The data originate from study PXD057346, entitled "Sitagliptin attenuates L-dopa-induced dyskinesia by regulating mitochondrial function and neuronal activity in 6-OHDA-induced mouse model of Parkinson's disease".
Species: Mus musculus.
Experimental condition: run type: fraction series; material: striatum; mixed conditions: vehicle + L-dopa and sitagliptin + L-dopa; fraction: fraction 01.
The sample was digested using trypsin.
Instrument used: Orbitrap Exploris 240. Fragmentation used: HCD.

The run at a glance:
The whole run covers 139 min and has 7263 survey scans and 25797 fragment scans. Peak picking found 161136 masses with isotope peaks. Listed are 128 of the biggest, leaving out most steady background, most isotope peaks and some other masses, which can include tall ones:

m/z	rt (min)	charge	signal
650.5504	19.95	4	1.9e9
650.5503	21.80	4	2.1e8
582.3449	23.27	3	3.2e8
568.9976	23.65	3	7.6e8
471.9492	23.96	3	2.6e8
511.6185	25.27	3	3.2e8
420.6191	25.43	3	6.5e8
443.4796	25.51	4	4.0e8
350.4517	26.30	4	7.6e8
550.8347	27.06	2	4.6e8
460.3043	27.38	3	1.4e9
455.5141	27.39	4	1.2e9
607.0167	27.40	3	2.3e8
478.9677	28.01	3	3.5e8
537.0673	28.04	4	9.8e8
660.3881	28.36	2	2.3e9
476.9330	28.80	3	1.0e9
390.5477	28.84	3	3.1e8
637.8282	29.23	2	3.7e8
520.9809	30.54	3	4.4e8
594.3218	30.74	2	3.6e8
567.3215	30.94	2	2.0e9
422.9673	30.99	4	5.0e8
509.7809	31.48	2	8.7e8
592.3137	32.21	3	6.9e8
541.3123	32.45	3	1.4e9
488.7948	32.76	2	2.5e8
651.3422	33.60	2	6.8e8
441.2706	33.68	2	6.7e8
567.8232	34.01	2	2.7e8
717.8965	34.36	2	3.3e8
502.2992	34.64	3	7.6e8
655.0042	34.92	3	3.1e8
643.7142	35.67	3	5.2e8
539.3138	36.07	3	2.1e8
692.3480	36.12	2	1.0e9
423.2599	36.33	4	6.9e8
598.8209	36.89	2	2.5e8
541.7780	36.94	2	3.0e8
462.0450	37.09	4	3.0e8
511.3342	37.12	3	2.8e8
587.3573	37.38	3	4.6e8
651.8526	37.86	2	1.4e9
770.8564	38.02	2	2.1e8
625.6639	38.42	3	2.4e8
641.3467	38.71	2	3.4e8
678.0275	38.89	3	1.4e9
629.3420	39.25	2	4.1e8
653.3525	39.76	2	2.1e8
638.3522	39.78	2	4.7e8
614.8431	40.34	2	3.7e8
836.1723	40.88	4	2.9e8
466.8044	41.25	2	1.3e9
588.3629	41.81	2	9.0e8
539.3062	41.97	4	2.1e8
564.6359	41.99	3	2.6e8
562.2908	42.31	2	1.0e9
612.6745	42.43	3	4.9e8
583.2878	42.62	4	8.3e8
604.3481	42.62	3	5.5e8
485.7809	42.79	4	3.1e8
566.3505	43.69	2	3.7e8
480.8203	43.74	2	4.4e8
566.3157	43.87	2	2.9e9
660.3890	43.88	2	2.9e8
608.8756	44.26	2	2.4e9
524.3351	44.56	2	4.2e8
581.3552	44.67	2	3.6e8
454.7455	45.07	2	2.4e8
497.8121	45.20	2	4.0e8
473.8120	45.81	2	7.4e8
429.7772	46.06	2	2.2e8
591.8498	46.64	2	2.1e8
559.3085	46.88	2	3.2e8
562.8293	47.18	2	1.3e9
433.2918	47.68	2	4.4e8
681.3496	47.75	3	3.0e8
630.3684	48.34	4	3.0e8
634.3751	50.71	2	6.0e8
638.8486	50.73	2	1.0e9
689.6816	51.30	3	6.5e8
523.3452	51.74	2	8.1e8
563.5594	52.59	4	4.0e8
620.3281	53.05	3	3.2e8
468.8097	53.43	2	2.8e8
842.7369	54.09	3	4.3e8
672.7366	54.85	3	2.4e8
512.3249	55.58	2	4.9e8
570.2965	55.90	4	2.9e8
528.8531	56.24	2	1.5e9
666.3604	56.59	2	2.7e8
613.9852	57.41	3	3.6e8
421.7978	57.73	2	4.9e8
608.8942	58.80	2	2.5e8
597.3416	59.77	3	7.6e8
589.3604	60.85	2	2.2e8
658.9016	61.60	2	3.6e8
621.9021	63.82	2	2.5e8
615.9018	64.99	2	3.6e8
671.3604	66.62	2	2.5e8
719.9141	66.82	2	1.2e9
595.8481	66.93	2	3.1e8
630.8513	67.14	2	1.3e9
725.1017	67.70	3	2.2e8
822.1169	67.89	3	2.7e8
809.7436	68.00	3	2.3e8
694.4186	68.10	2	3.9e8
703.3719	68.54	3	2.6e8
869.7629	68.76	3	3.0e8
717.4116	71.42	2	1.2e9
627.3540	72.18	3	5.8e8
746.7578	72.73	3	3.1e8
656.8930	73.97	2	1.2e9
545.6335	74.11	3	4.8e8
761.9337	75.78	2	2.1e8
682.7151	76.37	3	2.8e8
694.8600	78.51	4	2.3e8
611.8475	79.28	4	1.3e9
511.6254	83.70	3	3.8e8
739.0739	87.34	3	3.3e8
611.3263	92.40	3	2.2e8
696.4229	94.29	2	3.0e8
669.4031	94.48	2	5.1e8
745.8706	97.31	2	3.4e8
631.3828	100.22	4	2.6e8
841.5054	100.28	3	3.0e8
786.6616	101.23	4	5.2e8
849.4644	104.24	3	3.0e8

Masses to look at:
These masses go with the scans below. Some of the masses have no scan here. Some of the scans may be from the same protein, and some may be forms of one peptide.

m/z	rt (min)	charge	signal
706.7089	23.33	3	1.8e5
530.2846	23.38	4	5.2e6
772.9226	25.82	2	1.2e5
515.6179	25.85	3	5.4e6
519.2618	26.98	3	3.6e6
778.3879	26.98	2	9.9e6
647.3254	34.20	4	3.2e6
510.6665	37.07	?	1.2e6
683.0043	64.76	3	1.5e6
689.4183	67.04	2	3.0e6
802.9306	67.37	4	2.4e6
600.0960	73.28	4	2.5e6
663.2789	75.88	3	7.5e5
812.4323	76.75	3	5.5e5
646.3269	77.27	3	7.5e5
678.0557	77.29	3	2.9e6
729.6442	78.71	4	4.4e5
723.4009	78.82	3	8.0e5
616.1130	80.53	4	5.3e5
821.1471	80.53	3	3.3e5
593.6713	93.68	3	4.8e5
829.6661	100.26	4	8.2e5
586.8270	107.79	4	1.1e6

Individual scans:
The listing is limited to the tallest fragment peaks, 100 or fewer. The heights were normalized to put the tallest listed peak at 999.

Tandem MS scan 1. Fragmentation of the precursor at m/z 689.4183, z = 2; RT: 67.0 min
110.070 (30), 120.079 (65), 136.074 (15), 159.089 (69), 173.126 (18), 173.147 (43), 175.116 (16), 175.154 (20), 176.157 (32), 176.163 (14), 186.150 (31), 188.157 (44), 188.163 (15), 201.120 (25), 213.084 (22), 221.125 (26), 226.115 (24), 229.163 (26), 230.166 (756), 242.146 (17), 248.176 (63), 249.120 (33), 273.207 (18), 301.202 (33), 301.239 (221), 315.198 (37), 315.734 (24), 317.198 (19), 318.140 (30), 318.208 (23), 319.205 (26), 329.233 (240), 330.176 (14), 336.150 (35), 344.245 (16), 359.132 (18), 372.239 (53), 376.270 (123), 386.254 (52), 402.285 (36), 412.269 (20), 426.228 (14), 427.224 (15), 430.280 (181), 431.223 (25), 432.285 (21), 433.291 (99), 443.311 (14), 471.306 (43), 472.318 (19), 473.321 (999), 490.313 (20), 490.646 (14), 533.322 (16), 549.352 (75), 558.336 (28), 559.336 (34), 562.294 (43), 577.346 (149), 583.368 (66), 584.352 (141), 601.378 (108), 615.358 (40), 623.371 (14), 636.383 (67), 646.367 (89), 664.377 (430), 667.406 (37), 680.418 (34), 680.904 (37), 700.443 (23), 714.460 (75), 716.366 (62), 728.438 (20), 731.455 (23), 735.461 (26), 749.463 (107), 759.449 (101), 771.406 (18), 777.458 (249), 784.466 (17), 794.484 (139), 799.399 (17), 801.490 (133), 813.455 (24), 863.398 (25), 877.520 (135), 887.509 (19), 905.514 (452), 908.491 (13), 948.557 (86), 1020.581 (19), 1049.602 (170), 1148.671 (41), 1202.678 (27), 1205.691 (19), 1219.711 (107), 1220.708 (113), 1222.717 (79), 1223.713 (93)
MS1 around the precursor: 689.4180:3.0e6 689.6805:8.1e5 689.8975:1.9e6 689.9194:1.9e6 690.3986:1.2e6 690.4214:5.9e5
Ions assigned: y1 +K(+229.16) at 376.27, y2 +P at 473.32, y3 +Q at 601.38, y4 +L at 714.46, y5 +S at 801.49, y6 +F at 948.56, y7 +T at 1049.60, b1 +(+229.16)-V at 329.23, b2 +T at 430.28, b3 +F at 577.35, b4 +S at 664.38, b5 +L at 777.46, b6 +Q at 905.51, y3-H2O at 583.37, y3-NH3 at 584.35, y5-NH3 at 784.47, b2-H2O at 412.27, b3-H2O at 559.34, b4-H2O at 646.37, b5-H2O at 759.45, b6-H2O at 887.51, a1 at 301.24, a2 at 402.29, a3 at 549.35, a4 at 636.38, a5 at 749.46, a6 at 877.52, parent-H2O^2+ at 680.42, parent-NH3^2+ at 680.90, int. SL-CO at 173.13, int. SL at 201.12, int. TF-CO at 221.13, int. QP at 226.12, int. LQ at 242.15, int. TF at 249.12, int. TFS-H2O at 318.14, int. TFS at 336.15, int. SLQP at 426.23, immonium F at 120.08, tag ion at 230.17
Proposed peptide: (+229.16)-VTFSLQPK(+229.16)
Confidence: almost certain, 99%
From: von Willebrand factor A domain-containing protein 5A (Vwa5a, Q99KC8)

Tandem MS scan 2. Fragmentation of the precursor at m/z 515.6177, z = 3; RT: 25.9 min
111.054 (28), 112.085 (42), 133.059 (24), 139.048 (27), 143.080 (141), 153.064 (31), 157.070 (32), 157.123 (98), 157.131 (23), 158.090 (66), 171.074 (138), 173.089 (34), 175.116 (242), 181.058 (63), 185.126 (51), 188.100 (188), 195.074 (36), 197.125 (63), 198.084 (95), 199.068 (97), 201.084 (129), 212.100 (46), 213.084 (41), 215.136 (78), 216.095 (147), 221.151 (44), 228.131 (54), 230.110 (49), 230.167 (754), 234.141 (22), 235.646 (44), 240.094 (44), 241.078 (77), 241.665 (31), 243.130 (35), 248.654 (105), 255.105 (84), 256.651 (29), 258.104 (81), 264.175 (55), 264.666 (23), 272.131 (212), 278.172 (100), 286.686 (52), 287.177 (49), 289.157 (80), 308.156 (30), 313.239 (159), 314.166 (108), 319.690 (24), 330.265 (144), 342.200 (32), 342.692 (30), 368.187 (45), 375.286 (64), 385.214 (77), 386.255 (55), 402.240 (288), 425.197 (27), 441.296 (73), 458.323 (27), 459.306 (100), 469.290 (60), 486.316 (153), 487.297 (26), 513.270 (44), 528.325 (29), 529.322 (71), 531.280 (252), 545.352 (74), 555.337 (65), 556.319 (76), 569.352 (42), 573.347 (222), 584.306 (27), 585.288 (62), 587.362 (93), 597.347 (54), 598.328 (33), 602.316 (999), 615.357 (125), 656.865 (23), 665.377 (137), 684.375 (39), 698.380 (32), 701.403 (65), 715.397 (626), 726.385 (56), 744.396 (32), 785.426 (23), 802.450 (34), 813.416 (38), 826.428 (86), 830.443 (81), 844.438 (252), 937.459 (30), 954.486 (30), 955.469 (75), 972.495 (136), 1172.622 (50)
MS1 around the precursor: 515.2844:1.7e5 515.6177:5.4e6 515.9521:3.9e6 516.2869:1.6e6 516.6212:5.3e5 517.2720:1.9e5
Ions assigned: y1 +R at 175.12, y2 +N at 289.16, y3 +I at 402.24, y4 +E at 531.28, y5 +A at 602.32, y6 +I at 715.40, y7 +E at 844.44, y8 +Q at 972.50, y9^2+ +K(+229.16) at 665.38, b2 +NT at 216.10, b3 +K(+229.16) at 573.35, b3^2+ at 287.18, b4 +Q at 701.40, b5 +E at 830.44, y1-NH3 at 158.09, y2-NH3 at 272.13, y3-NH3 at 385.21, y4-H2O at 513.27, y5-H2O at 584.31, y5-NH3 at 585.29, y7-H2O at 826.43, y8-H2O at 954.49, y8-NH3 at 955.47, y9-NH3^2+ at 656.87, b2-H2O at 198.08, b2-NH3 at 199.07, b3-H2O at 555.34, b3-NH3 at 556.32, b3-H2O^2+ at 278.17, b4-NH3 at 684.38, b4-H2O^2+ at 342.20, b4-NH3^2+ at 342.69, b5-NH3 at 813.42, a2 at 188.10, a3 at 545.35, a5 at 802.45, int. IA-CO at 157.13, int. AE-CO at 173.09, int. IA at 185.13, int. AE at 201.08, int. EI-CO at 215.14, int. IN at 228.13, int. QE-CO at 230.11, int. QE-H2O at 240.09, int. EI at 243.13, int. QE at 258.10, int. EIA at 314.17, int. TK(+229.16)-H2O at 441.30, int. K(+229.16)Q-CO at 458.32, int. TK(+229.16) at 459.31, int. K(+229.16)Q at 486.32, int. TK(+229.16)Q-H2O at 569.35, int. TK(+229.16)Q at 587.36, int. K(+229.16)QE-H2O at 597.35, int. K(+229.16)QE at 615.36, immonium R-NH3 at 112.09, tag ion at 230.17
Proposed peptide: NTK(+229.16)QEIAEINR
Confidence: almost certain, 99%
From: Keratin, type II cytoskeletal 6A (KRT6A, P02538, Homo sapiens) (or a close relative), a common contaminant

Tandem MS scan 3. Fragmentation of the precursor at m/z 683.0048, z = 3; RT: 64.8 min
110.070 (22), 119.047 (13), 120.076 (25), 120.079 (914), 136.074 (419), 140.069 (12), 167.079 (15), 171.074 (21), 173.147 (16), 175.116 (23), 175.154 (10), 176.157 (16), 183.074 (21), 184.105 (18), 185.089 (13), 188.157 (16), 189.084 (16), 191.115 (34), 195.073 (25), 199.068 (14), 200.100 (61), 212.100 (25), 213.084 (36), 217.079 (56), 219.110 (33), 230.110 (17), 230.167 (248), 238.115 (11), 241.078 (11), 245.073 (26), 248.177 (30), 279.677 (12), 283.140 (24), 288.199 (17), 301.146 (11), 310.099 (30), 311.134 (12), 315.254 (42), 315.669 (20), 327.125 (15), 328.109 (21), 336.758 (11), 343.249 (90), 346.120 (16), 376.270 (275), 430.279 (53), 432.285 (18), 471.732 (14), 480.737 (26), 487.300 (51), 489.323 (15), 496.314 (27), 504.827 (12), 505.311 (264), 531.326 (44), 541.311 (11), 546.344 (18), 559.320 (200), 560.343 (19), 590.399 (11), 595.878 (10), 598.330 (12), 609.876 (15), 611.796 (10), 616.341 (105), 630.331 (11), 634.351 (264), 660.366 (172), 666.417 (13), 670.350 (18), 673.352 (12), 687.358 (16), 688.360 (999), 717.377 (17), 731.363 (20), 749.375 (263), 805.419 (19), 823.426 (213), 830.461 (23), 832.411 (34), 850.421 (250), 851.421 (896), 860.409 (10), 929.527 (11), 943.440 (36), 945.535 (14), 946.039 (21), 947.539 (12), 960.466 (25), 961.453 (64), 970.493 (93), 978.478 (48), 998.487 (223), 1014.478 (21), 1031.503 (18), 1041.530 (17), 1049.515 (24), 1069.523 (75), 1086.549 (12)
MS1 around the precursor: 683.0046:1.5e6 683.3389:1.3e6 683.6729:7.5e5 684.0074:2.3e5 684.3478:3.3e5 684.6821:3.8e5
Ions assigned: y1 +K(+229.16) at 376.27, y2 +E at 505.31, y3 +E at 634.35, y4 +D at 749.38, y5 +T at 850.42, y6 +Q at 978.48, y7 +A at 1049.52, b1 +(+229.16)-I at 343.25, b2 +S at 430.28, b3 +E at 559.32, b4 +E at 688.36, b5 +Y at 851.42, b6 +F at 998.49, b7 +A at 1069.52, y2-H2O at 487.30, y3-H2O at 616.34, y4-H2O at 731.36, y5-H2O at 832.41, y6-H2O at 960.47, y6-NH3 at 961.45, y6-H2O^2+ at 480.74, y7-H2O at 1031.50, b3-H2O at 541.31, b4-H2O at 670.35, a1 at 315.25, a3 at 531.33, a4 at 660.37, a5 at 823.43, a6 at 970.49, a7 at 1041.53, int. SE-CO at 189.08, int. FA-CO at 191.12, int. SE-H2O at 199.07, int. AQ at 200.10, int. QT-H2O at 212.10, int. SE at 217.08, int. FA at 219.11, int. QT at 230.11, int. DE at 245.07, int. YF-CO at 283.14, int. AQT at 301.15, int. YF at 311.13, int. SEE-H2O at 328.11, int. SEE at 346.12, immonium F at 120.08, immonium Y at 136.07, tag ion at 230.17
Proposed peptide: (+229.16)-ISEEYFAQTDEEK(+229.16)
Confidence: almost certain, 99%
From: High affinity cAMP-specific and IBMX-insensitive 3',5'-cyclic phosphodiesterase 8B (Pde8b, E9Q4S1)

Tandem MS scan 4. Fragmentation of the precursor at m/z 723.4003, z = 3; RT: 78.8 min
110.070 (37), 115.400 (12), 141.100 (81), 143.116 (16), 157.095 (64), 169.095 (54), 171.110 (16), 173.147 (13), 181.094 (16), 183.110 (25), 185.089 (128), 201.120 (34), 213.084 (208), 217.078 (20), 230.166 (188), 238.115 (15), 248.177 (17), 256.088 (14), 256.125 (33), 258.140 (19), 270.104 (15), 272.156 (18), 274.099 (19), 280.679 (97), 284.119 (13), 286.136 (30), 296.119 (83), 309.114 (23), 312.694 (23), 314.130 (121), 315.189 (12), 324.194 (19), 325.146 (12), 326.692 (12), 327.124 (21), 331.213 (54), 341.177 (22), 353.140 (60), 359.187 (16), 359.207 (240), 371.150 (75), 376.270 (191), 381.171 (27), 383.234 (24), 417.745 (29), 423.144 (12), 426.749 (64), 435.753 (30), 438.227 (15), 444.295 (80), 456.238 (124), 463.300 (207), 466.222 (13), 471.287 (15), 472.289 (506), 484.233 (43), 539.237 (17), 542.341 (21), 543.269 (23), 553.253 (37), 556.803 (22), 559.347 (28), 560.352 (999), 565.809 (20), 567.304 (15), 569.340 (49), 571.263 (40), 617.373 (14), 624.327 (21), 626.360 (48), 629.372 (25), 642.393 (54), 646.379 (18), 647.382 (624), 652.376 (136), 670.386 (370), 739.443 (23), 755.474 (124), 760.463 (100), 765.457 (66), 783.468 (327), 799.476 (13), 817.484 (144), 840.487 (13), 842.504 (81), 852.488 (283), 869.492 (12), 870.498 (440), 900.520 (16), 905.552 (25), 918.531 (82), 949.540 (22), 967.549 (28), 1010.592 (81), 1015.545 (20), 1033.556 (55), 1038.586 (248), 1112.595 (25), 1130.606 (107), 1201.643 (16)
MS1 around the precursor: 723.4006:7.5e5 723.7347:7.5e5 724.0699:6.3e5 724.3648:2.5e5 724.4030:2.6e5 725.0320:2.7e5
Ions assigned: y1 +K(+229.16) at 376.27, y2 +S at 463.30, y3 +P at 560.35, y3^2+ at 280.68, y4 +S at 647.38, y4^2+ at 324.19, y5 +L at 760.46, y6 +G at 817.48, y7 +T at 918.53, y8 +D at 1033.56, y9 +P at 1130.61, y9^2+ at 565.81, y10 +A at 1201.64, b1 +(+229.16)-E at 359.21, b2 +L at 472.29, b3 +P at 569.34, b4 +T at 670.39, b5 +L at 783.47, b6 +S at 870.50, b7 +P at 967.55, b8 +A at 1038.59, y3-H2O at 542.34, y4-H2O at 629.37, y4-H2O^2+ at 315.19, y6-H2O at 799.48, y7-H2O at 900.52, y8-H2O at 1015.55, y9-H2O at 1112.60, y9-H2O^2+ at 556.80, b4-H2O at 652.38, b5-H2O at 765.46, b6-H2O at 852.49, b7-H2O at 949.54, a1 at 331.21, a2 at 444.30, a4 at 642.39, a5 at 755.47, a6 at 842.50, a8 at 1010.59, int. PA-CO at 141.10, int. GL-CO at 143.12, int. SP-CO at 157.10, int. PA at 169.10, int. GL at 171.11, int. LS-H2O at 183.11, int. SP at 185.09, int. LS at 201.12, int. PD at 213.08, int. DT at 217.08, int. SPA-H2O at 238.12, int. DTG-H2O at 256.09, int. SPA at 256.13, int. GLS at 258.14, int. TGL at 272.16, int. DTG at 274.10, int. APD at 284.12, int. PDT-H2O at 296.12, int. PDT at 314.13, int. TGLS at 359.19, int. PDTG at 371.15, int. PAPD at 381.17, int. PDTGL at 484.23, int. PAPDTG at 539.24, int. PTLSPA at 567.30, int. PDTGLS at 571.26, tag ion at 230.17
Proposed peptide: (+229.16)-ELPTLSPAPDTGLSPSK(+229.16)
Confidence: almost certain, 99%
From: Phosphatidylinositol 4-kinase beta (Pi4kb, Q8BKC8)

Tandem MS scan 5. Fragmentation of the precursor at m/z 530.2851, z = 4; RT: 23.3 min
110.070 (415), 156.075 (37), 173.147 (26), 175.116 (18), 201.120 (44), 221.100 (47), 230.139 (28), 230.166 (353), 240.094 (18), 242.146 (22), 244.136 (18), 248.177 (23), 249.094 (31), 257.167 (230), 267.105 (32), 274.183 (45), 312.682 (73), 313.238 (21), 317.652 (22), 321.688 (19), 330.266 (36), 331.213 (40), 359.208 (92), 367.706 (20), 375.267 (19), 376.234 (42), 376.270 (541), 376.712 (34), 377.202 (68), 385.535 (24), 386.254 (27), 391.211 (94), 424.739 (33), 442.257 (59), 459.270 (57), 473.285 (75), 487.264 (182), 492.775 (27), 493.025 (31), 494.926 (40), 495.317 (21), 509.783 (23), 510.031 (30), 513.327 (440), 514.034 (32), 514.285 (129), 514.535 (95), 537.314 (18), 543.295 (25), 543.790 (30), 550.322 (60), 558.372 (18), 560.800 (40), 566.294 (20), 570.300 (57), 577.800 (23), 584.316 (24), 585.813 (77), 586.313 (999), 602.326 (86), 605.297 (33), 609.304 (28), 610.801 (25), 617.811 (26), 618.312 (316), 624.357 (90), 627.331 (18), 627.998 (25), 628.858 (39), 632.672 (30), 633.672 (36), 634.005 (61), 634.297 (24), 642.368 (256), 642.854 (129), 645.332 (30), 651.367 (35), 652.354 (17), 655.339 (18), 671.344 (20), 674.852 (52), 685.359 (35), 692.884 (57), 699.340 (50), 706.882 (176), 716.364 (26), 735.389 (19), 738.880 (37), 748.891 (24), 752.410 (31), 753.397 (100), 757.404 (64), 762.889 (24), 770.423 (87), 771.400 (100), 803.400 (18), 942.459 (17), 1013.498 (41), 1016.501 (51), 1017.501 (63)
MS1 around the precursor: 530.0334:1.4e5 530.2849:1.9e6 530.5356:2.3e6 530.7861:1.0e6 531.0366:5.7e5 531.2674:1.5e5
Ions assigned: y1 +K(+229.16) at 376.27, y2 +H at 513.33, y2^2+ at 257.17, y3 +E at 642.37, y3^2+ at 321.69, y4 +Q at 770.42, y5^2+ +I at 442.26, b1 +(+229.16)-E at 359.21, b2 +Q at 487.26, b3 +M(+15.99) at 634.30, b5^2+ +EK(+229.16) at 560.80, b6^2+ +D at 618.31, b7^2+ +I at 674.85, b8^2+ +Q at 738.88, b9^2+ +E at 803.40, y2-H2O at 495.32, y3-H2O at 624.36, y3-H2O^2+ at 312.68, y4-H2O at 752.41, y4-NH3 at 753.40, y4-H2O^2+ at 376.71, y4-NH3^2+ at 377.20, b3-CH4SO at 570.30, b4-CH4SO at 699.34, b6-H2O^2+ at 609.30, a1 at 331.21, a2 at 459.27, parent-CH4SO^4+ at 514.29, int. IQ at 242.15, int. EH-H2O at 249.09, int. EH at 267.11, int. K(+229.16)D at 473.29, int. EK(+229.16)D-H2O at 584.32, int. EK(+229.16)D at 602.33, immonium H at 110.07, tag ion at 230.17, parent-CH4SO^4+ 13C at 514.54
Proposed peptide: (+229.16)-EQM(+15.99)EK(+229.16)DIQEHK(+229.16)
Confidence: almost certain, 99%
From: Disks large homolog 2 (Dlg2, Q91XM9) (or a close relative)

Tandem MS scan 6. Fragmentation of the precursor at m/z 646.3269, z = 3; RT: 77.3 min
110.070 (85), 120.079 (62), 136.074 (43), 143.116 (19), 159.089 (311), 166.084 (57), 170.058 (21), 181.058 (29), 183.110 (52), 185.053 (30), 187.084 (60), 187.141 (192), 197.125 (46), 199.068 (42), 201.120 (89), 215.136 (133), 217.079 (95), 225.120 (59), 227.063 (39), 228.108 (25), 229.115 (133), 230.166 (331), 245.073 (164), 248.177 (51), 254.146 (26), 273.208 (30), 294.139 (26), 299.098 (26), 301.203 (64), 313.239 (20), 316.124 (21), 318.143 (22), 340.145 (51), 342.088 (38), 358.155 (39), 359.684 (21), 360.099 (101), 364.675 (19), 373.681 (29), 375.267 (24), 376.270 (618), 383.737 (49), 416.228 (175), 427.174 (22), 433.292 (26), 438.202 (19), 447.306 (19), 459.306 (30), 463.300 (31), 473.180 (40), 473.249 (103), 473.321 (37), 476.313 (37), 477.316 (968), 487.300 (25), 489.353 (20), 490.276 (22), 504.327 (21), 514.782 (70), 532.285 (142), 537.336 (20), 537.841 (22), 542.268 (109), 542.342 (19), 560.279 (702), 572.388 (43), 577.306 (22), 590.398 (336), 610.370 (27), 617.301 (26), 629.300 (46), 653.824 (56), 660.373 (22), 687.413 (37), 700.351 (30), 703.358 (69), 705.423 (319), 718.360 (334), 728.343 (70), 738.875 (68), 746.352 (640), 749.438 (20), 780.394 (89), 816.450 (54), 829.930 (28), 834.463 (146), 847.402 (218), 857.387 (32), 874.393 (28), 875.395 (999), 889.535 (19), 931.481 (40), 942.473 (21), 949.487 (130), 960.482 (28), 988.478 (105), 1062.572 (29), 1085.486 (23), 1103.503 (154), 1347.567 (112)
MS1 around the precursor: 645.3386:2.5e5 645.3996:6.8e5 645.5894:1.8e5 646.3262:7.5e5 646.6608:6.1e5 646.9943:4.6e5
Ions assigned: y1 +K(+229.16) at 376.27, y2 +T at 477.32, y3 +L at 590.40, y4 +D at 705.42, y5 +E at 834.46, y6 +D at 949.49, y7 +L at 1062.57, b1 +(+229.16)-A at 301.20, b2 +N(+0.98) at 416.23, b3 +G at 473.25, b4 +S at 560.28, b5 +W at 746.35, b6 +E at 875.40, b7 +L at 988.48, b8 +D at 1103.50, b10 +ED at 1347.57, y2-H2O at 459.31, y3-H2O at 572.39, y4-H2O at 687.41, y5-H2O at 816.45, y6-H2O at 931.48, b4-H2O at 542.27, b5-H2O at 728.34, b6-H2O at 857.39, b8-H2O at 1085.49, a1 at 273.21, a4 at 532.29, a5 at 718.36, a6 at 847.40, a7 at 960.48, int. LT-CO at 187.14, int. LT-H2O at 197.13, int. LD-CO at 201.12, int. LT at 215.14, int. DE-CO at 217.08, int. DE-H2O at 227.06, int. LD at 229.12, int. DE at 245.07, int. WE at 316.12, int. ELD-H2O at 340.15, int. DED-H2O at 342.09, int. ELD at 358.16, int. DED at 360.10, int. LDED at 473.18, immonium W at 159.09, tag ion at 230.17
Proposed peptide: (+229.16)-AN(+0.98)GSWELDEDLTK(+229.16)
Confidence: almost certain, 99%
From: von Willebrand factor A domain-containing protein 5A (Vwa5a, Q99KC8)

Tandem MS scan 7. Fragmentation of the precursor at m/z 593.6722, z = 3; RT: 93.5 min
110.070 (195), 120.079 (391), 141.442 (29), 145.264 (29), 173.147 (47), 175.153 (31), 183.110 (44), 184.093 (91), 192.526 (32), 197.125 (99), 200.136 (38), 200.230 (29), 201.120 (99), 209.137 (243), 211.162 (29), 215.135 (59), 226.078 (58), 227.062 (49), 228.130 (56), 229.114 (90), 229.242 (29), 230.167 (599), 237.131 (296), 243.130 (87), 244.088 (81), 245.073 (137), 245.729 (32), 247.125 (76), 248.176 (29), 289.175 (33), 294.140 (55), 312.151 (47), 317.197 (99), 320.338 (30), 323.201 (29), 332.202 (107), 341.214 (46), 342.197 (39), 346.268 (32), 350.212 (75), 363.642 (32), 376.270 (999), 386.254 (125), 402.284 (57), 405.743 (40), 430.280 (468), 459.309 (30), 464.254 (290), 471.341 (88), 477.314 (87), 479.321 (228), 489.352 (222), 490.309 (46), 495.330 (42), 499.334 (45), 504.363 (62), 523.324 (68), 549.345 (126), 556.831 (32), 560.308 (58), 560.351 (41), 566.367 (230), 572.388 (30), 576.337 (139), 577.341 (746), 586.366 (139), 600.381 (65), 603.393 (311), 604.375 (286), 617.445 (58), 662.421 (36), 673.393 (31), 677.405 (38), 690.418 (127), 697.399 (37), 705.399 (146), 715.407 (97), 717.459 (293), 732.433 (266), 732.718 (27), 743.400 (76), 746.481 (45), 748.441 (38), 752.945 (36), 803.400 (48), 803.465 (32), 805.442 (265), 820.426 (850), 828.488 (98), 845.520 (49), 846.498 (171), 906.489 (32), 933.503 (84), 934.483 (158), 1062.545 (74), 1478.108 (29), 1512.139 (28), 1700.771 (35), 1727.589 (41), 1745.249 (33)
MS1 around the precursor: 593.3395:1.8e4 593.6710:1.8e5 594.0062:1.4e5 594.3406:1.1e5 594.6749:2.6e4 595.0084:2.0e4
Ions assigned: y1 +K(+229.16) at 376.27, y2 +I at 489.35, y3 +N at 603.39, y4 +E at 732.43, y5 +I at 845.52, b2 +HV at 237.13, b3 +L at 350.21, b4 +N at 464.25, b5 +L at 577.34, b5^2+ at 289.18, b6 +L at 690.42, b7 +D at 805.44, b8 +E at 934.48, y2-H2O at 471.34, y3-NH3 at 586.37, y5-NH3 at 828.49, b3-H2O at 332.20, b5-NH3 at 560.31, b6-NH3 at 673.39, a2 at 209.14, a5 at 549.35, a6 at 662.42, a8 at 906.49, int. LNL at 341.21, int. LLD at 342.20, immonium H at 110.07, tag ion at 230.17
Proposed peptide: HVLNLLDEIENIK(+229.16)
Confidence: almost certain, 99%
From: Exocyst complex component 4 (Exoc4, O35382)

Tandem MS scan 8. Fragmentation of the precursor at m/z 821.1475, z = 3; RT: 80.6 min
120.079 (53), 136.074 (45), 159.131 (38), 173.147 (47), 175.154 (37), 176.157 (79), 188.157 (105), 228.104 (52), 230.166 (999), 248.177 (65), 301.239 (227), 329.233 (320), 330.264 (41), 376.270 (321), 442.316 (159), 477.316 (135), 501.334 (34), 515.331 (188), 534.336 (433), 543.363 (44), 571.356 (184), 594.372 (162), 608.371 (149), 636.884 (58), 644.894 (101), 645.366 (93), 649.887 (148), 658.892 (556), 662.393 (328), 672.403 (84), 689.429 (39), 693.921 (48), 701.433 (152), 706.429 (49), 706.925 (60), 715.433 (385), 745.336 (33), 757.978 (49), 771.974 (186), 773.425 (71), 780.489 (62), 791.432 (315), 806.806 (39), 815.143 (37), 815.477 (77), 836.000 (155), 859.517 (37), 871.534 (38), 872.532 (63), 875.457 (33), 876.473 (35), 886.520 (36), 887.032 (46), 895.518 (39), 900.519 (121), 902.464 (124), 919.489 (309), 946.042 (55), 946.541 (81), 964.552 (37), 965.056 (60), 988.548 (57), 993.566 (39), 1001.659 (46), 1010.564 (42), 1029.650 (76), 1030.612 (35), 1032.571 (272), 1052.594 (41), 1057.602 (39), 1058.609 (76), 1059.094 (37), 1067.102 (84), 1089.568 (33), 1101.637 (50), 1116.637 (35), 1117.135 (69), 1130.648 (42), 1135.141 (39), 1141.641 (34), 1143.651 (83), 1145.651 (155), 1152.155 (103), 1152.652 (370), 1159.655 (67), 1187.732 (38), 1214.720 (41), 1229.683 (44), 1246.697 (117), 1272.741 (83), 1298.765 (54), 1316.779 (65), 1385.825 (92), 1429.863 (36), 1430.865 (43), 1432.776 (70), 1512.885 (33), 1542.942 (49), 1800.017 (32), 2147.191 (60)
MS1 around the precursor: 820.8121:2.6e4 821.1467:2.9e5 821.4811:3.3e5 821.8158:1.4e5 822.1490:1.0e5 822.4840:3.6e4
Ions assigned: y1 +K(+229.16) at 376.27, y2 +T at 477.32, y3 +G at 534.34, y4 +Q at 662.39, y5 +E at 791.43, y6 +Q at 919.49, y7 +L at 1032.57, y8 +L at 1145.65, y9 +T at 1246.70, y10 +W at 1432.78, y11^2+ +K(+229.16) at 895.52, y12^2+ +T at 946.04, y13^2+ +E at 1010.56, y14^2+ +L at 1067.10, b1 +(+229.16)-V at 329.23, b2 +L at 442.32, b3 +E at 571.36, b4 +T at 672.40, b5 +K(+229.16) at 1029.65, b5^2+ at 515.33, b6^2+ +W at 608.37, b7 +T at 1316.78, b7^2+ at 658.89, b8 +L at 1429.86, b8^2+ at 715.43, b9 +L at 1542.94, b9^2+ at 771.97, b10^2+ +Q at 836.00, b11^2+ +E at 900.52, b12^2+ +Q at 964.55, y4-NH3 at 645.37, y5-H2O at 773.43, y6-NH3 at 902.46, y9-NH3 at 1229.68, y11-H2O^2+ at 886.52, b7-H2O at 1298.77, b7-H2O^2+ at 649.89, b8-H2O^2+ at 706.43, b8-NH3^2+ at 706.93, a1 at 301.24, a3 at 543.36, a5 at 1001.66, parent-H2O^3+ at 815.14, parent-NH3^3+ at 815.48, int. LETK(+229.16) at 701.43, tag ion at 230.17, y12^2+ 13C at 946.54, b12^2+ 13C at 965.06, b8 13C at 1430.87
Proposed peptide: (+229.16)-VLETK(+229.16)WTLLQEQGTK(+229.16)
Confidence: almost certain, 99%
From: Keratin, type II cytoskeletal 6A (KRT6A, P02538, Homo sapiens) (or a close relative), a common contaminant

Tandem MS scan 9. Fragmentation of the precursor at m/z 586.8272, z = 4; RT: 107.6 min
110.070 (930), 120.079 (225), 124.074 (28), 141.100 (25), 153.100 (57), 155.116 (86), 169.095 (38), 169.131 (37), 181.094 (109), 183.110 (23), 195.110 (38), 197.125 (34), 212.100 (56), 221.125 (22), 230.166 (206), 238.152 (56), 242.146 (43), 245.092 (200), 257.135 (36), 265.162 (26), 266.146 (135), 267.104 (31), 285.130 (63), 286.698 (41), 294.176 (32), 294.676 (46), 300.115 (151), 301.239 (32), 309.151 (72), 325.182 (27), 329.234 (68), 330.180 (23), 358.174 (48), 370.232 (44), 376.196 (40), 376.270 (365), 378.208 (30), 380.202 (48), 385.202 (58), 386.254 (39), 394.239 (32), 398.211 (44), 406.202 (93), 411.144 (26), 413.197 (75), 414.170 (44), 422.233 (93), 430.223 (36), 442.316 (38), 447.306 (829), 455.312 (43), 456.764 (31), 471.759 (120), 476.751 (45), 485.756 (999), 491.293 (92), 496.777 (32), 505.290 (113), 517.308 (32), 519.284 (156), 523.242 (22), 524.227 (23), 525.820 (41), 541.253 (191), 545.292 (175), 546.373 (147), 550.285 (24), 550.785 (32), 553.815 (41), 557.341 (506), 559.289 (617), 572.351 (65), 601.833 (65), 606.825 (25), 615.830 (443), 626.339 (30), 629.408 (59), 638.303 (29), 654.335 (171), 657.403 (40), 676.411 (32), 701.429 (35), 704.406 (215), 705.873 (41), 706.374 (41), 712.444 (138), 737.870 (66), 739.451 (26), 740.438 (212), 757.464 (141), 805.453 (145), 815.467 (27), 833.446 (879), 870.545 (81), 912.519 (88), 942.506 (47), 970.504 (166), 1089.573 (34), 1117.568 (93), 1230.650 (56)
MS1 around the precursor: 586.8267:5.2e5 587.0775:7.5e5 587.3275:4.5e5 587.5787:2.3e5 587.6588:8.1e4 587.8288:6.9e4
Ions assigned: y1 +K(+229.16) at 376.27, y2 +A at 447.31, y3 +V at 546.37, y4 +T(-18.01) at 629.41, y5 +Q at 757.46, y6 +L at 870.55, b1 +(+229.16)-V at 329.23, b2 +L at 442.32, b3 +D at 557.34, b4 +F at 704.41, b5 +E at 833.45, b6 +H at 970.50, b6^2+ at 485.76, b7 +F at 1117.57, b7^2+ at 559.29, b8 +L at 1230.65, b8^2+ at 615.83, b10^2+ +PM(+15.99) at 737.87, y5-H2O at 739.45, y5-NH3 at 740.44, y5-H2O^2+ at 370.23, b6-H2O^2+ at 476.75, b7-H2O^2+ at 550.29, b8-H2O^2+ at 606.83, a1 at 301.24, a4 at 676.41, a5 at 805.45, a6 at 942.51, a7 at 1089.57, int. T(-18.01)V-CO at 155.12, int. T(-18.01)V at 183.11, int. QT(-18.01) at 212.10, int. LQ at 242.15, int. PM(+15.99) at 245.09, int. HF-CO at 257.14, int. EH at 267.10, int. HF at 285.13, int. LQT(-18.01) at 325.18, int. LPM(+15.99) at 358.17, int. HFL at 398.21, int. FEH at 414.17, immonium H at 110.07, immonium F at 120.08, tag ion at 230.17, b7-H2O^2+ 13C at 550.79
Proposed peptide: (+229.16)-VLDFEHFLPM(+15.99)LQT(-18.01)VAK(+229.16)
Confidence: highly likely, 90%
From: Myosin light polypeptide 6 (Myl6, Q60605)

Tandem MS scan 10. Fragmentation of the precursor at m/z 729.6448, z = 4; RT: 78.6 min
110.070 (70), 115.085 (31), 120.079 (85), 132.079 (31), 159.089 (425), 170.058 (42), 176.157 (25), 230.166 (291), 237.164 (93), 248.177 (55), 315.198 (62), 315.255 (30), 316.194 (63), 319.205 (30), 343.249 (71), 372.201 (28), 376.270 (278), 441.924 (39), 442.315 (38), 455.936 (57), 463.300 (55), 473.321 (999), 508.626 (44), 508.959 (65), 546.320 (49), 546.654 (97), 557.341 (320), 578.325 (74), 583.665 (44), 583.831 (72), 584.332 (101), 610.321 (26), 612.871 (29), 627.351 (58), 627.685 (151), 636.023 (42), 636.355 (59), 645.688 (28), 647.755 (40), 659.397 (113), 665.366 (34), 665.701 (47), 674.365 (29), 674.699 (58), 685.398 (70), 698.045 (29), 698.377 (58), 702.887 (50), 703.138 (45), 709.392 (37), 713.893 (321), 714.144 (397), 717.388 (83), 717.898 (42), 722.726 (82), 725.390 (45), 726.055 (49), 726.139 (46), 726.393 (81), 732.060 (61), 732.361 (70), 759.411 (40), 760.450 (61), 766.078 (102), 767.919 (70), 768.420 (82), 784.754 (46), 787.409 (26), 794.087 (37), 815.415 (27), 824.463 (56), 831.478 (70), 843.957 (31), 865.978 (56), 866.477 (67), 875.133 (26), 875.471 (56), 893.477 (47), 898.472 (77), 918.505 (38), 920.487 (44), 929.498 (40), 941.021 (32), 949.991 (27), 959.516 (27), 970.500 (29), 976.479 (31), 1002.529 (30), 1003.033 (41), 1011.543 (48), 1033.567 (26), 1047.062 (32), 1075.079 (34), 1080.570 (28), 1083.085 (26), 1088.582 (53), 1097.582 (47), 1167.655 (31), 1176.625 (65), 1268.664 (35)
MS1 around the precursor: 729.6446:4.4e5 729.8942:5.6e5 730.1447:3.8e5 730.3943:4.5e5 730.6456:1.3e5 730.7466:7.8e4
Ions assigned: y1 +K(+229.16) at 376.27, y2 +P at 473.32, y2^2+ at 237.16, y3 +W at 659.40, y4 +T at 760.45, y5 +A at 831.48, y6 +S at 918.51, b1 +(+229.16)-I at 343.25, b2 +V at 442.32, b3 +D at 557.34, b4 +Q at 685.40, b8^2+ at 583.83, b11-NH3^2+ at 767.92, b12-NH3^2+ at 824.46, a1 at 315.26, parent-NH3^4+ at 725.39, immonium W at 159.09, tag ion at 230.17, b8^2+ 13C at 584.33, b11-NH3^2+ 13C at 768.42
Proposed peptide: (+229.16)-IVDQIRPDRQTLM(+15.99)WSATWPK(+229.16)
Confidence: almost certain, 99%
From: Probable ATP-dependent RNA helicase DDX5 (Ddx5, Q61656) (or a close relative)

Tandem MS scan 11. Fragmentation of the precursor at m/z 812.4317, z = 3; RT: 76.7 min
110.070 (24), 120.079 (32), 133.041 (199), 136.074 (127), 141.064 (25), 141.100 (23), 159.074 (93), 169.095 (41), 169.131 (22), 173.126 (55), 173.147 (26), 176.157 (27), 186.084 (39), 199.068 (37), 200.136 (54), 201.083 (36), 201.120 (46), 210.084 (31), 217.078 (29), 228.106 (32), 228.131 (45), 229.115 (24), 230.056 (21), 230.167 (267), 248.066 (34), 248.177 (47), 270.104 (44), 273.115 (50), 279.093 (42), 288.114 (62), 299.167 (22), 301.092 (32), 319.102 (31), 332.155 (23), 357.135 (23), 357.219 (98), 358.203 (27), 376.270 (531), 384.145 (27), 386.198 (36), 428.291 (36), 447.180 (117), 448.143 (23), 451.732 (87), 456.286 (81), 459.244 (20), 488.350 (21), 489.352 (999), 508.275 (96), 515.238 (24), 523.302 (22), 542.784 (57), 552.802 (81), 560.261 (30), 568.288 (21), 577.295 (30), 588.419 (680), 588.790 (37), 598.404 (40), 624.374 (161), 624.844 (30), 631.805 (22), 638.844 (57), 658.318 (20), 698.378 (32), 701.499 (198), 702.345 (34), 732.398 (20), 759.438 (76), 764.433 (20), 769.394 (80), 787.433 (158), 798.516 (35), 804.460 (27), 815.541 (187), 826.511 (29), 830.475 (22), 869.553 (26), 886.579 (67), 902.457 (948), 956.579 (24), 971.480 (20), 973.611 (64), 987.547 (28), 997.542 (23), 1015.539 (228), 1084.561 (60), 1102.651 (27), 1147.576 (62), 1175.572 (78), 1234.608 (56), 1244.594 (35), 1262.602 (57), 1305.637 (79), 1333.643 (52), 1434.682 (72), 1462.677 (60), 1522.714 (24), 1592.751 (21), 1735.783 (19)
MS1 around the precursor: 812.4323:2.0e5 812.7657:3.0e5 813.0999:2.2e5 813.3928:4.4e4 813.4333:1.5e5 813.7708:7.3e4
Ions assigned: y1 +K(+229.16) at 376.27, y2 +L at 489.35, y3 +V at 588.42, y4 +L at 701.50, y5 +N at 815.54, y6 +A at 886.58, y7 +S at 973.61, y8 +E at 1102.65, b2 +SL at 201.12, b3 +R at 357.22, b4 +V at 456.29, b6 +PA at 624.37, b7 +Y at 787.43, b8 +D at 902.46, b8^2+ at 451.73, b9 +L at 1015.54, b9^2+ at 508.28, b10 +C(+57.02) at 1175.57, b11 +S at 1262.60, b11^2+ at 631.81, b12 +A at 1333.64, b13 +E at 1462.68, y5-NH3 at 798.52, y6-NH3 at 869.55, y7-NH3 at 956.58, b11-H2O at 1244.59, b12-H2O^2+ at 658.32, a2 at 173.13, a4 at 428.29, a7 at 759.44, a9 at 987.55, a10 at 1147.58, a11 at 1234.61, a12 at 1305.64, a13 at 1434.68, int. SA-H2O at 141.06, int. PA-CO at 141.10, int. SA at 159.07, int. PA at 169.10, int. AN at 186.08, int. ES-H2O at 199.07, int. NL-CO at 200.14, int. AE at 201.08, int. ES at 217.08, int. NL at 228.13, int. DL at 229.12, int. C(+57.02)S-H2O at 230.06, int. C(+57.02)S at 248.07, int. SAE-H2O at 270.10, int. SAN at 273.12, int. YD at 279.09, int. SAE at 288.11, int. ANL at 299.17, int. C(+57.02)SA-H2O at 301.09, int. C(+57.02)SA at 319.10, int. PAY at 332.16, int. SANL at 386.20, int. PAYD at 447.18, int. C(+57.02)SAE at 448.14, int. PAYDL at 560.26, immonium C(cam) at 133.04, immonium Y at 136.07, tag ion at 230.17
Proposed peptide: SLRVPAYDLC(+57.02)SAESANLVLK(+229.16)
Confidence: almost certain, 99%
From: von Willebrand factor A domain-containing protein 5A (Vwa5a, Q99KC8)

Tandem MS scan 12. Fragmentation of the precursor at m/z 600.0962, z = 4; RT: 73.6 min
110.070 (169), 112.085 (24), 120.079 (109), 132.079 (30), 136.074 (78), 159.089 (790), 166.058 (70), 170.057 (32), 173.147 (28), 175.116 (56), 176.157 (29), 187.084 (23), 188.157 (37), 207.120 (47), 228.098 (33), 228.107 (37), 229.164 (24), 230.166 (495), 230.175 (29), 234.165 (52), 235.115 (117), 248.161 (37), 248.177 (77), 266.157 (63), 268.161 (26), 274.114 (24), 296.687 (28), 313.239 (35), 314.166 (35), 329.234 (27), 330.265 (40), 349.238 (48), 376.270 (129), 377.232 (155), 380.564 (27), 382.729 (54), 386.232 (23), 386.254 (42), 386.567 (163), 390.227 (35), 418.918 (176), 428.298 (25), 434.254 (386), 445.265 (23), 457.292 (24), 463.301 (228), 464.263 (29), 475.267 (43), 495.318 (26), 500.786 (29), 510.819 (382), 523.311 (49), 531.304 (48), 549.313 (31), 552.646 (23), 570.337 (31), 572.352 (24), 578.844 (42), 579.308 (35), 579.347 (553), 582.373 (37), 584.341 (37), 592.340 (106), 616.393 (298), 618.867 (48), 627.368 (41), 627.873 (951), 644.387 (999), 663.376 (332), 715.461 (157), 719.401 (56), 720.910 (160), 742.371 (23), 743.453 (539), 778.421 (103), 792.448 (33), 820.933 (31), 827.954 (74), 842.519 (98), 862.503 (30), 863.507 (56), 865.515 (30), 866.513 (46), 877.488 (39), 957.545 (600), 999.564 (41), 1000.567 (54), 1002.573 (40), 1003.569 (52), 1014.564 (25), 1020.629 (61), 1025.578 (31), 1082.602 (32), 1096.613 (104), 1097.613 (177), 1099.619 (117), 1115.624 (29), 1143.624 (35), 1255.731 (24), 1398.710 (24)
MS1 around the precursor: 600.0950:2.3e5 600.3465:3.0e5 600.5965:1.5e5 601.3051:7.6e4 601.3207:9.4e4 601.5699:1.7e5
Ions assigned: y1 +K(+229.16) at 376.27, y2 +S at 463.30, y3 +E at 592.34, y4 +A at 663.38, y5 +K(+229.16) at 1020.63, y5^2+ at 510.82, y6^2+ +H at 579.35, y6^3+ at 386.57, y7^2+ +P at 627.87, y7^3+ at 418.92, y8^2+ +W at 720.91, y9^2+ +D at 778.42, y10^2+ +V at 827.95, y11^2+ +V at 877.49, b1 +(+229.16)-F at 377.23, b2 +G at 434.25, b3 +P at 531.30, b4 +L at 644.39, b5 +V at 743.45, b6 +V at 842.52, b7 +D at 957.55, b8 +W at 1143.62, y6-H2O^2+ at 570.34, y7-H2O^2+ at 618.87, a1 at 349.24, a4 at 616.39, a5 at 715.46, a8 at 1115.62, int. PH-CO at 207.12, int. PH at 235.12, int. GPL at 268.16, int. VVD at 314.17, int. HK(+229.16) at 495.32, int. PHK(+229.16)AE at 792.45, immonium H at 110.07, immonium F at 120.08, immonium W at 159.09, tag ion at 230.17
Proposed peptide: (+229.16)-FGPLVVDWPHK(+229.16)AESK(+229.16)
Confidence: almost certain, 99%
From: Cytoplasmic polyadenylation element-binding protein 2 (Cpeb2, Q812E0) (or a close relative)

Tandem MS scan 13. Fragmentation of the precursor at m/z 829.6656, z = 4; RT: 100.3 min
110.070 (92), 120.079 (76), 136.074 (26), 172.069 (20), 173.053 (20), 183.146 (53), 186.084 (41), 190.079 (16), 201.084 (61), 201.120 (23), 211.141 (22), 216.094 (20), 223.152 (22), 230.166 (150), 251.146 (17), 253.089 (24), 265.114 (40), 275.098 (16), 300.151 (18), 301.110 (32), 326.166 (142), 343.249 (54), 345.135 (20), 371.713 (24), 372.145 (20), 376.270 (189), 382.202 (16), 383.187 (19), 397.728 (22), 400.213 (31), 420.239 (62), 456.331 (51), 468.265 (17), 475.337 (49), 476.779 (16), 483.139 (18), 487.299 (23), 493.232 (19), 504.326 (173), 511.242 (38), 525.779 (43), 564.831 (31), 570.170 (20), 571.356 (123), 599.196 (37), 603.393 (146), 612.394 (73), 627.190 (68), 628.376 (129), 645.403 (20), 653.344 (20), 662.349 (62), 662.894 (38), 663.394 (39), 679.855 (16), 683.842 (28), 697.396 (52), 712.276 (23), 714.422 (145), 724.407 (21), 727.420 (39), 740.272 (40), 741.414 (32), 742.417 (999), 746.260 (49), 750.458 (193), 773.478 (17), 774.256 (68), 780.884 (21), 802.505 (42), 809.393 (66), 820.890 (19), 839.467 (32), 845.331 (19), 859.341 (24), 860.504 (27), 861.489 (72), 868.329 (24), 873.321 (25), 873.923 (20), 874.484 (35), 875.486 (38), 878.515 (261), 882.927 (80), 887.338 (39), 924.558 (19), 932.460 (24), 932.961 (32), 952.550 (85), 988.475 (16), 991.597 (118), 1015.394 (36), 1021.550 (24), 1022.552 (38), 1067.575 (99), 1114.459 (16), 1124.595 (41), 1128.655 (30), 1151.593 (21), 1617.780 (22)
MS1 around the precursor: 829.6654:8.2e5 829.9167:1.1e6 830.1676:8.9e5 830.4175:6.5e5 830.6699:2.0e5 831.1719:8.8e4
Ions assigned: y1 +K(+229.16) at 376.27, y2 +Q at 504.33, y3 +V at 603.39, y4 +F at 750.46, y5 +Q at 878.52, y6 +I at 991.60, y7 +H at 1128.66, y7^2+ at 564.83, y9^2+ +DD at 679.86, y11^2+ +SD at 780.88, y12 +G at 1617.78, y12^2+ at 809.39, y13^2+ +F at 882.93, y14^2+ +V at 932.46, b1 +(+229.16)-L at 343.25, b2 +L at 456.33, b3 +D at 571.36, b4 +G at 628.38, b5 +N at 742.42, b6 +P at 839.47, b7 +L at 952.55, b8 +D at 1067.58, b9 +G at 1124.60, y2-NH3 at 487.30, y5-NH3 at 861.49, y13-H2O^2+ at 873.92, y15-NH3^2+ at 988.48, b5-H2O at 724.41, a5 at 714.42, a7 at 924.56, int. GN at 172.07, int. DG at 173.05, int. PL-CO at 183.15, int. GQ at 186.08, int. AE at 201.08, int. PL at 211.14, int. HI-CO at 223.15, int. HI at 251.15, int. DH at 253.09, int. AEV at 300.15, int. DGQ at 301.11, int. PLD at 326.17, int. DGQA at 372.15, int. GNPL at 382.20, int. PLDG at 383.19, int. DDDH at 483.14, int. PLDGQ at 511.24, immonium H at 110.07, immonium F at 120.08, tag ion at 230.17, y14^2+ 13C at 932.96
Proposed peptide: (+229.16)-LLDGNPLDGQAEVFGSDDDHIQFVQK(+229.16)
Confidence: almost certain, 99%
From: Influenza virus NS1A-binding protein homolog (Ivns1abp, Q920Q8)

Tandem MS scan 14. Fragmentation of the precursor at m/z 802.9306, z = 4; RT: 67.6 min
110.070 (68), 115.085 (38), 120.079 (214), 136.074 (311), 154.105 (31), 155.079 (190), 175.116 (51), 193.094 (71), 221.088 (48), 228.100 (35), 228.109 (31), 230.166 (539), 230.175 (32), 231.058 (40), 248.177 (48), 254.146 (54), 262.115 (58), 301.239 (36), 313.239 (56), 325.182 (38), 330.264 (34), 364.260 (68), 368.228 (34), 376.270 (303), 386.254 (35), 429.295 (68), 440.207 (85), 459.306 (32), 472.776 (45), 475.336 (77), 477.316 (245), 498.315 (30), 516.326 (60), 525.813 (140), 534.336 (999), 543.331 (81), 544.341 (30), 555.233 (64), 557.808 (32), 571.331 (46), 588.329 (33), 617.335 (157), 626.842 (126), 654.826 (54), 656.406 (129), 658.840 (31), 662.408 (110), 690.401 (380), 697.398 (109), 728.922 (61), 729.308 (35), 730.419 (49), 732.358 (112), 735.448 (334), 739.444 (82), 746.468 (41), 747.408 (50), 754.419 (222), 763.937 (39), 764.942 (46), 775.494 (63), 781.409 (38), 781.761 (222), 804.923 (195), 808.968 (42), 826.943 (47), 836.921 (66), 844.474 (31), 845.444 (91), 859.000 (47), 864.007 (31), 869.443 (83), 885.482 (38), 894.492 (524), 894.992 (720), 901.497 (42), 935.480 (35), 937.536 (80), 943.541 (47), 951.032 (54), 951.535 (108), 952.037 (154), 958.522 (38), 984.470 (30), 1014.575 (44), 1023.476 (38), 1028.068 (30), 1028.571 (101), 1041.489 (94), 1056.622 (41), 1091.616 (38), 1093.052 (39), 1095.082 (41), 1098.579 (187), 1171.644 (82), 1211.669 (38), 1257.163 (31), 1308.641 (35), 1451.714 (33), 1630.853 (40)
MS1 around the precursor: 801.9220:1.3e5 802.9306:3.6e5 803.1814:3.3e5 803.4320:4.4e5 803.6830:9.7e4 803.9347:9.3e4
Ions assigned: y1 +K(+229.16) at 376.27, y2 +T at 477.32, y3 +G at 534.34, y4 +Y at 697.40, y5 +G at 754.42, y6 +D at 869.44, y7 +D at 984.47, y8 +G at 1041.49, y11 +PGL at 1308.64, y11^2+ at 654.83, b2 +FN at 262.12, b4 +AK(+229.16) at 690.40, b6 +PG at 844.47, b7 +V at 943.54, b8 +I at 1056.62, b9 +D at 1171.64, b13^2+ at 894.49, b14^2+ +I at 951.03, b16^2+ +PG at 1028.07, y2-H2O at 459.31, y3-H2O at 516.33, y8-H2O at 1023.48, b13-H2O^2+ at 885.48, a4 at 662.41, int. PGV at 254.15, int. PGLG at 325.18, int. PGLGD at 440.21, int. PGLGDD at 555.23, int. DSK(+229.16)G at 617.34, immonium F at 120.08, immonium Y at 136.07, tag ion at 230.17, b13^2+ 13C at 894.99, b14^2+ 13C at 951.54, b14^2+ 13C2 at 952.04
Proposed peptide: FNAK(+229.16)PGVIDSK(+229.16)GDIPGLGDDGYGTK(+229.16)
Confidence: almost certain, 99%
From: Disks large homolog 2 (Dlg2, Q91XM9)

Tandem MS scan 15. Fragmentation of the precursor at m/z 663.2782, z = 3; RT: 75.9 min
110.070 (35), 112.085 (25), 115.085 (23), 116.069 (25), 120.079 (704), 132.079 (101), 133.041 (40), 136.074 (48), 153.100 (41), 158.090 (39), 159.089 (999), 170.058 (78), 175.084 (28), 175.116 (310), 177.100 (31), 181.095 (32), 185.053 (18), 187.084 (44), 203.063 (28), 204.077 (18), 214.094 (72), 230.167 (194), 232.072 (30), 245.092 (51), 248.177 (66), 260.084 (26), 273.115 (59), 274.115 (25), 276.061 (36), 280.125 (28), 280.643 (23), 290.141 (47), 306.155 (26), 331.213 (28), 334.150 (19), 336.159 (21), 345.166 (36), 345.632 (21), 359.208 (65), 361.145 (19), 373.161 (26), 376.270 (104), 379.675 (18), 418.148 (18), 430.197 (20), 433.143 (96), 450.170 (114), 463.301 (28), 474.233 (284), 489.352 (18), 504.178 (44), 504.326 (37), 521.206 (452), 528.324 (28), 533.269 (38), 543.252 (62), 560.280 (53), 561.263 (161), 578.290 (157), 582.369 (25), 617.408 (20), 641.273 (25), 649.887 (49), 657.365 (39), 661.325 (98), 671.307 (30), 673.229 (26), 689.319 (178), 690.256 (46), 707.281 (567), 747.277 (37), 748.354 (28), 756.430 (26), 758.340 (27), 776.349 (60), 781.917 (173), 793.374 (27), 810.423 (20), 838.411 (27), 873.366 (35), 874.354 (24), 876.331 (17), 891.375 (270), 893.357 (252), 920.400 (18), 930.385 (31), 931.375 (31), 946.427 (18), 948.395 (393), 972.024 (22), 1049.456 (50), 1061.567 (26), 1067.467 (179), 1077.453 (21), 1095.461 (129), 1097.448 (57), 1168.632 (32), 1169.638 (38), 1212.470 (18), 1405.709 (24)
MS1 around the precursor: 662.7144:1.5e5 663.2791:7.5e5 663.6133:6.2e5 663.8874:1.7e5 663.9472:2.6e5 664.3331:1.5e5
Ions assigned: y1 +R at 175.12, y2 +D at 290.14, y3 +C(+57.02) at 450.17, y4 +A at 521.21, y5 +W at 707.28, y6 +W at 893.36, y8 +GF at 1097.45, y9 +D at 1212.47, b1 +(+229.16)-E at 359.21, b2 +D at 474.23, b3 +S at 561.26, b4 +Q at 689.32, b5 +S at 776.35, b6 +D at 891.38, b7 +G at 948.40, b8 +F at 1095.46, y1-NH3 at 158.09, y2-NH3 at 273.12, y3-NH3 at 433.14, y4-NH3 at 504.18, y5-NH3 at 690.26, y5-NH3^2+ at 345.63, y6-NH3 at 876.33, b3-H2O at 543.25, b4-H2O at 671.31, b5-H2O at 758.34, b6-H2O at 873.37, b6-NH3 at 874.35, b7-H2O at 930.39, b7-NH3 at 931.38, b8-H2O at 1077.45, a1 at 331.21, a3 at 533.27, a4 at 661.33, a5 at 748.35, a7 at 920.40, a8 at 1067.47, int. DS-H2O at 185.05, int. DS at 203.06, int. AC(+57.02)-CO at 204.08, int. AC(+57.02) at 232.07, int. SDG at 260.08, int. C(+57.02)D at 276.06, int. FW-CO at 306.16, int. FW at 334.15, int. WW-CO at 345.17, int. WW at 373.16, int. WAC(+57.02) at 418.15, immonium R-NH3 at 112.09, immonium F at 120.08, immonium C(cam) at 133.04, immonium W at 159.09, tag ion at 230.17
Proposed peptide: (+229.16)-EDSQSDGFWWAC(+57.02)DR
Confidence: almost certain, 99%
From: High affinity cAMP-specific and IBMX-insensitive 3',5'-cyclic phosphodiesterase 8B (Pde8b, E9Q4S1)

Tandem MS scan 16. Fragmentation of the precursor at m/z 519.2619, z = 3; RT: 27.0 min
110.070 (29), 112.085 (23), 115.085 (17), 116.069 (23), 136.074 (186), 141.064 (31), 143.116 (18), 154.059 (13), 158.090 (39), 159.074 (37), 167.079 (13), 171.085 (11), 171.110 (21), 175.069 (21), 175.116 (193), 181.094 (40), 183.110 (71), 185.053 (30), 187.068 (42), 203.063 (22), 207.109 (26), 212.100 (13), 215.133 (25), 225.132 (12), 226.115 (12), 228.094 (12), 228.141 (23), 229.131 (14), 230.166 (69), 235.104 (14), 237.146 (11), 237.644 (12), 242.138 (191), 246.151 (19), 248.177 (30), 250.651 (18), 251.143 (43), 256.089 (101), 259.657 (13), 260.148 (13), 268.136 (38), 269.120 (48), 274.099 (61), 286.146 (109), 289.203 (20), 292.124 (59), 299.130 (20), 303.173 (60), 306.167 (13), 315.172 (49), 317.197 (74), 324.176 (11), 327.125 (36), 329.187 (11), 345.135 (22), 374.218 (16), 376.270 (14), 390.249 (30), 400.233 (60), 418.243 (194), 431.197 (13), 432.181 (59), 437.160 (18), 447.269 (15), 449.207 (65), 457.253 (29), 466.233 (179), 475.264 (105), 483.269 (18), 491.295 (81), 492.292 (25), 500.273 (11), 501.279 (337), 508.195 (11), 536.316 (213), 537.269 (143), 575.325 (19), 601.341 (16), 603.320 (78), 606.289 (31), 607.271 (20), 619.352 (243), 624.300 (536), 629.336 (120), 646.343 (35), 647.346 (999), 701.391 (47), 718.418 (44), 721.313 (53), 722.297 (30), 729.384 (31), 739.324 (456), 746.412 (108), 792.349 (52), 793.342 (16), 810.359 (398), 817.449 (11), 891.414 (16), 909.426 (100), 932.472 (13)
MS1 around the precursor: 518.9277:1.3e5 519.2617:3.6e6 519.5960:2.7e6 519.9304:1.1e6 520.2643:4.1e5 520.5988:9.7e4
Ions assigned: y1 +R at 175.12, y2 +Q at 303.17, y3 +Y at 466.23, y4 +A at 537.27, y5 +S at 624.30, y6 +D at 739.32, y7 +A at 810.36, y8 +V at 909.43, b1 +(+229.16)-S at 317.20, b2 +T at 418.24, b4 +TQ at 647.35, b5 +V at 746.41, b6 +A at 817.45, b7 +D at 932.47, y1-NH3 at 158.09, y2-NH3 at 286.15, y3-NH3 at 449.21, y5-H2O at 606.29, y5-NH3 at 607.27, y6-H2O at 721.31, y6-NH3 at 722.30, y7-H2O at 792.35, y7-NH3 at 793.34, y8-H2O at 891.41, b2-H2O at 400.23, b3-H2O at 501.28, b4-H2O at 629.34, b5-NH3 at 729.38, a1 at 289.20, a2 at 390.25, a3 at 491.30, a4 at 619.35, a5 at 718.42, int. SA-H2O at 141.06, int. VA-CO at 143.12, int. SA at 159.07, int. VA at 171.11, int. DS-CO at 175.07, int. DS-H2O at 185.05, int. AD at 187.07, int. DS at 203.06, int. AY-CO at 207.11, int. AY at 235.10, int. ADS-H2O at 256.09, int. ADS at 274.10, int. YQ at 292.12, int. ADSA at 345.14, int. DSAY at 437.16, immonium R-NH3 at 112.09, immonium Y at 136.07, tag ion at 230.17
Proposed peptide: (+229.16)-STTQVADSAYQR
Confidence: almost certain, 99%
From: Exocyst complex component 4 (Exoc4, O35382)

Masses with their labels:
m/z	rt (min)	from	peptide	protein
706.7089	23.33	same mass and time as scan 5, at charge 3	(+229.16)-EQM(+15.99)EK(+229.16)DIQEHK(+229.16)	Dlg2 (or a close relative)
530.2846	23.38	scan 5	(+229.16)-EQM(+15.99)EK(+229.16)DIQEHK(+229.16)	Dlg2 (or a close relative)
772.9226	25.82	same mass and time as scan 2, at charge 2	NTK(+229.16)QEIAEINR	KRT6A of Homo sapiens (or a close relative), a contaminant
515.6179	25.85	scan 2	NTK(+229.16)QEIAEINR	KRT6A of Homo sapiens (or a close relative), a contaminant
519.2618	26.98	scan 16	(+229.16)-STTQVADSAYQR	Exoc4
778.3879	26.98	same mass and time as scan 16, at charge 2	(+229.16)-STTQVADSAYQR	Exoc4
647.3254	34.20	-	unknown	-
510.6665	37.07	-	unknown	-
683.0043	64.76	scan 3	(+229.16)-ISEEYFAQTDEEK(+229.16)	Pde8b
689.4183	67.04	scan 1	(+229.16)-VTFSLQPK(+229.16)	Vwa5a
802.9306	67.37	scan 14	FNAK(+229.16)PGVIDSK(+229.16)GDIPGLGDDGYGTK(+229.16)	Dlg2
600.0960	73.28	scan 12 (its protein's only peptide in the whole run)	(+229.16)-FGPLVVDWPHK(+229.16)AESK(+229.16)	Cpeb2 (or a close relative) (rests on one peptide)
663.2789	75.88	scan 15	(+229.16)-EDSQSDGFWWAC(+57.02)DR	Pde8b
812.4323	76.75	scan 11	SLRVPAYDLC(+57.02)SAESANLVLK(+229.16)	Vwa5a
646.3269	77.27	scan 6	(+229.16)-AN(+0.98)GSWELDEDLTK(+229.16)	Vwa5a
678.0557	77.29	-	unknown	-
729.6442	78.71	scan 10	(+229.16)-IVDQIRPDRQTLM(+15.99)WSATWPK(+229.16)	Ddx5 (or a close relative)
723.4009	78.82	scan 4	(+229.16)-ELPTLSPAPDTGLSPSK(+229.16)	Pi4kb
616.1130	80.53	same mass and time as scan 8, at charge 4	(+229.16)-VLETK(+229.16)WTLLQEQGTK(+229.16)	KRT6A of Homo sapiens (or a close relative), a contaminant
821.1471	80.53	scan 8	(+229.16)-VLETK(+229.16)WTLLQEQGTK(+229.16)	KRT6A of Homo sapiens (or a close relative), a contaminant
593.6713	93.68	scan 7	HVLNLLDEIENIK(+229.16)	Exoc4
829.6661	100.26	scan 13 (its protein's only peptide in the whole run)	(+229.16)-LLDGNPLDGQAEVFGSDDDHIQFVQK(+229.16)	Ivns1abp (rests on one peptide)
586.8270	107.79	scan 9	(+229.16)-VLDFEHFLPM(+15.99)LQT(-18.01)VAK(+229.16)	Myl6

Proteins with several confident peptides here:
- Scans 1, 6 and 11: 3 peptides of von Willebrand factor A domain-containing protein 5A (Vwa5a, Q99KC8). These scans cover residues 531-538, 636-655 and 697-709 of its 793 residues.
- Scans 2 and 8: 2 peptides of Keratin, type II cytoskeletal 6A (KRT6A, P02538, Homo sapiens), a common contaminant. These scans cover residues 190-204 and 376-386 of its 564 residues. 1 of the peptides could also come from a close relative.
- Scans 3 and 15: 2 peptides of High affinity cAMP-specific and IBMX-insensitive 3',5'-cyclic phosphodiesterase 8B (Pde8b, E9Q4S1). These scans cover residues 121-134 and 779-791 of its 865 residues.
- Scans 5 and 14: 2 peptides of Disks large homolog 2 (Dlg2, Q91XM9). These scans cover residues 615-639 and 715-725 of its 852 residues. 1 of the peptides could also come from a close relative.
- Scans 7 and 16: 2 peptides of Exocyst complex component 4 (Exoc4, O35382). These scans cover residues 123-135 and 315-326 of its 975 residues.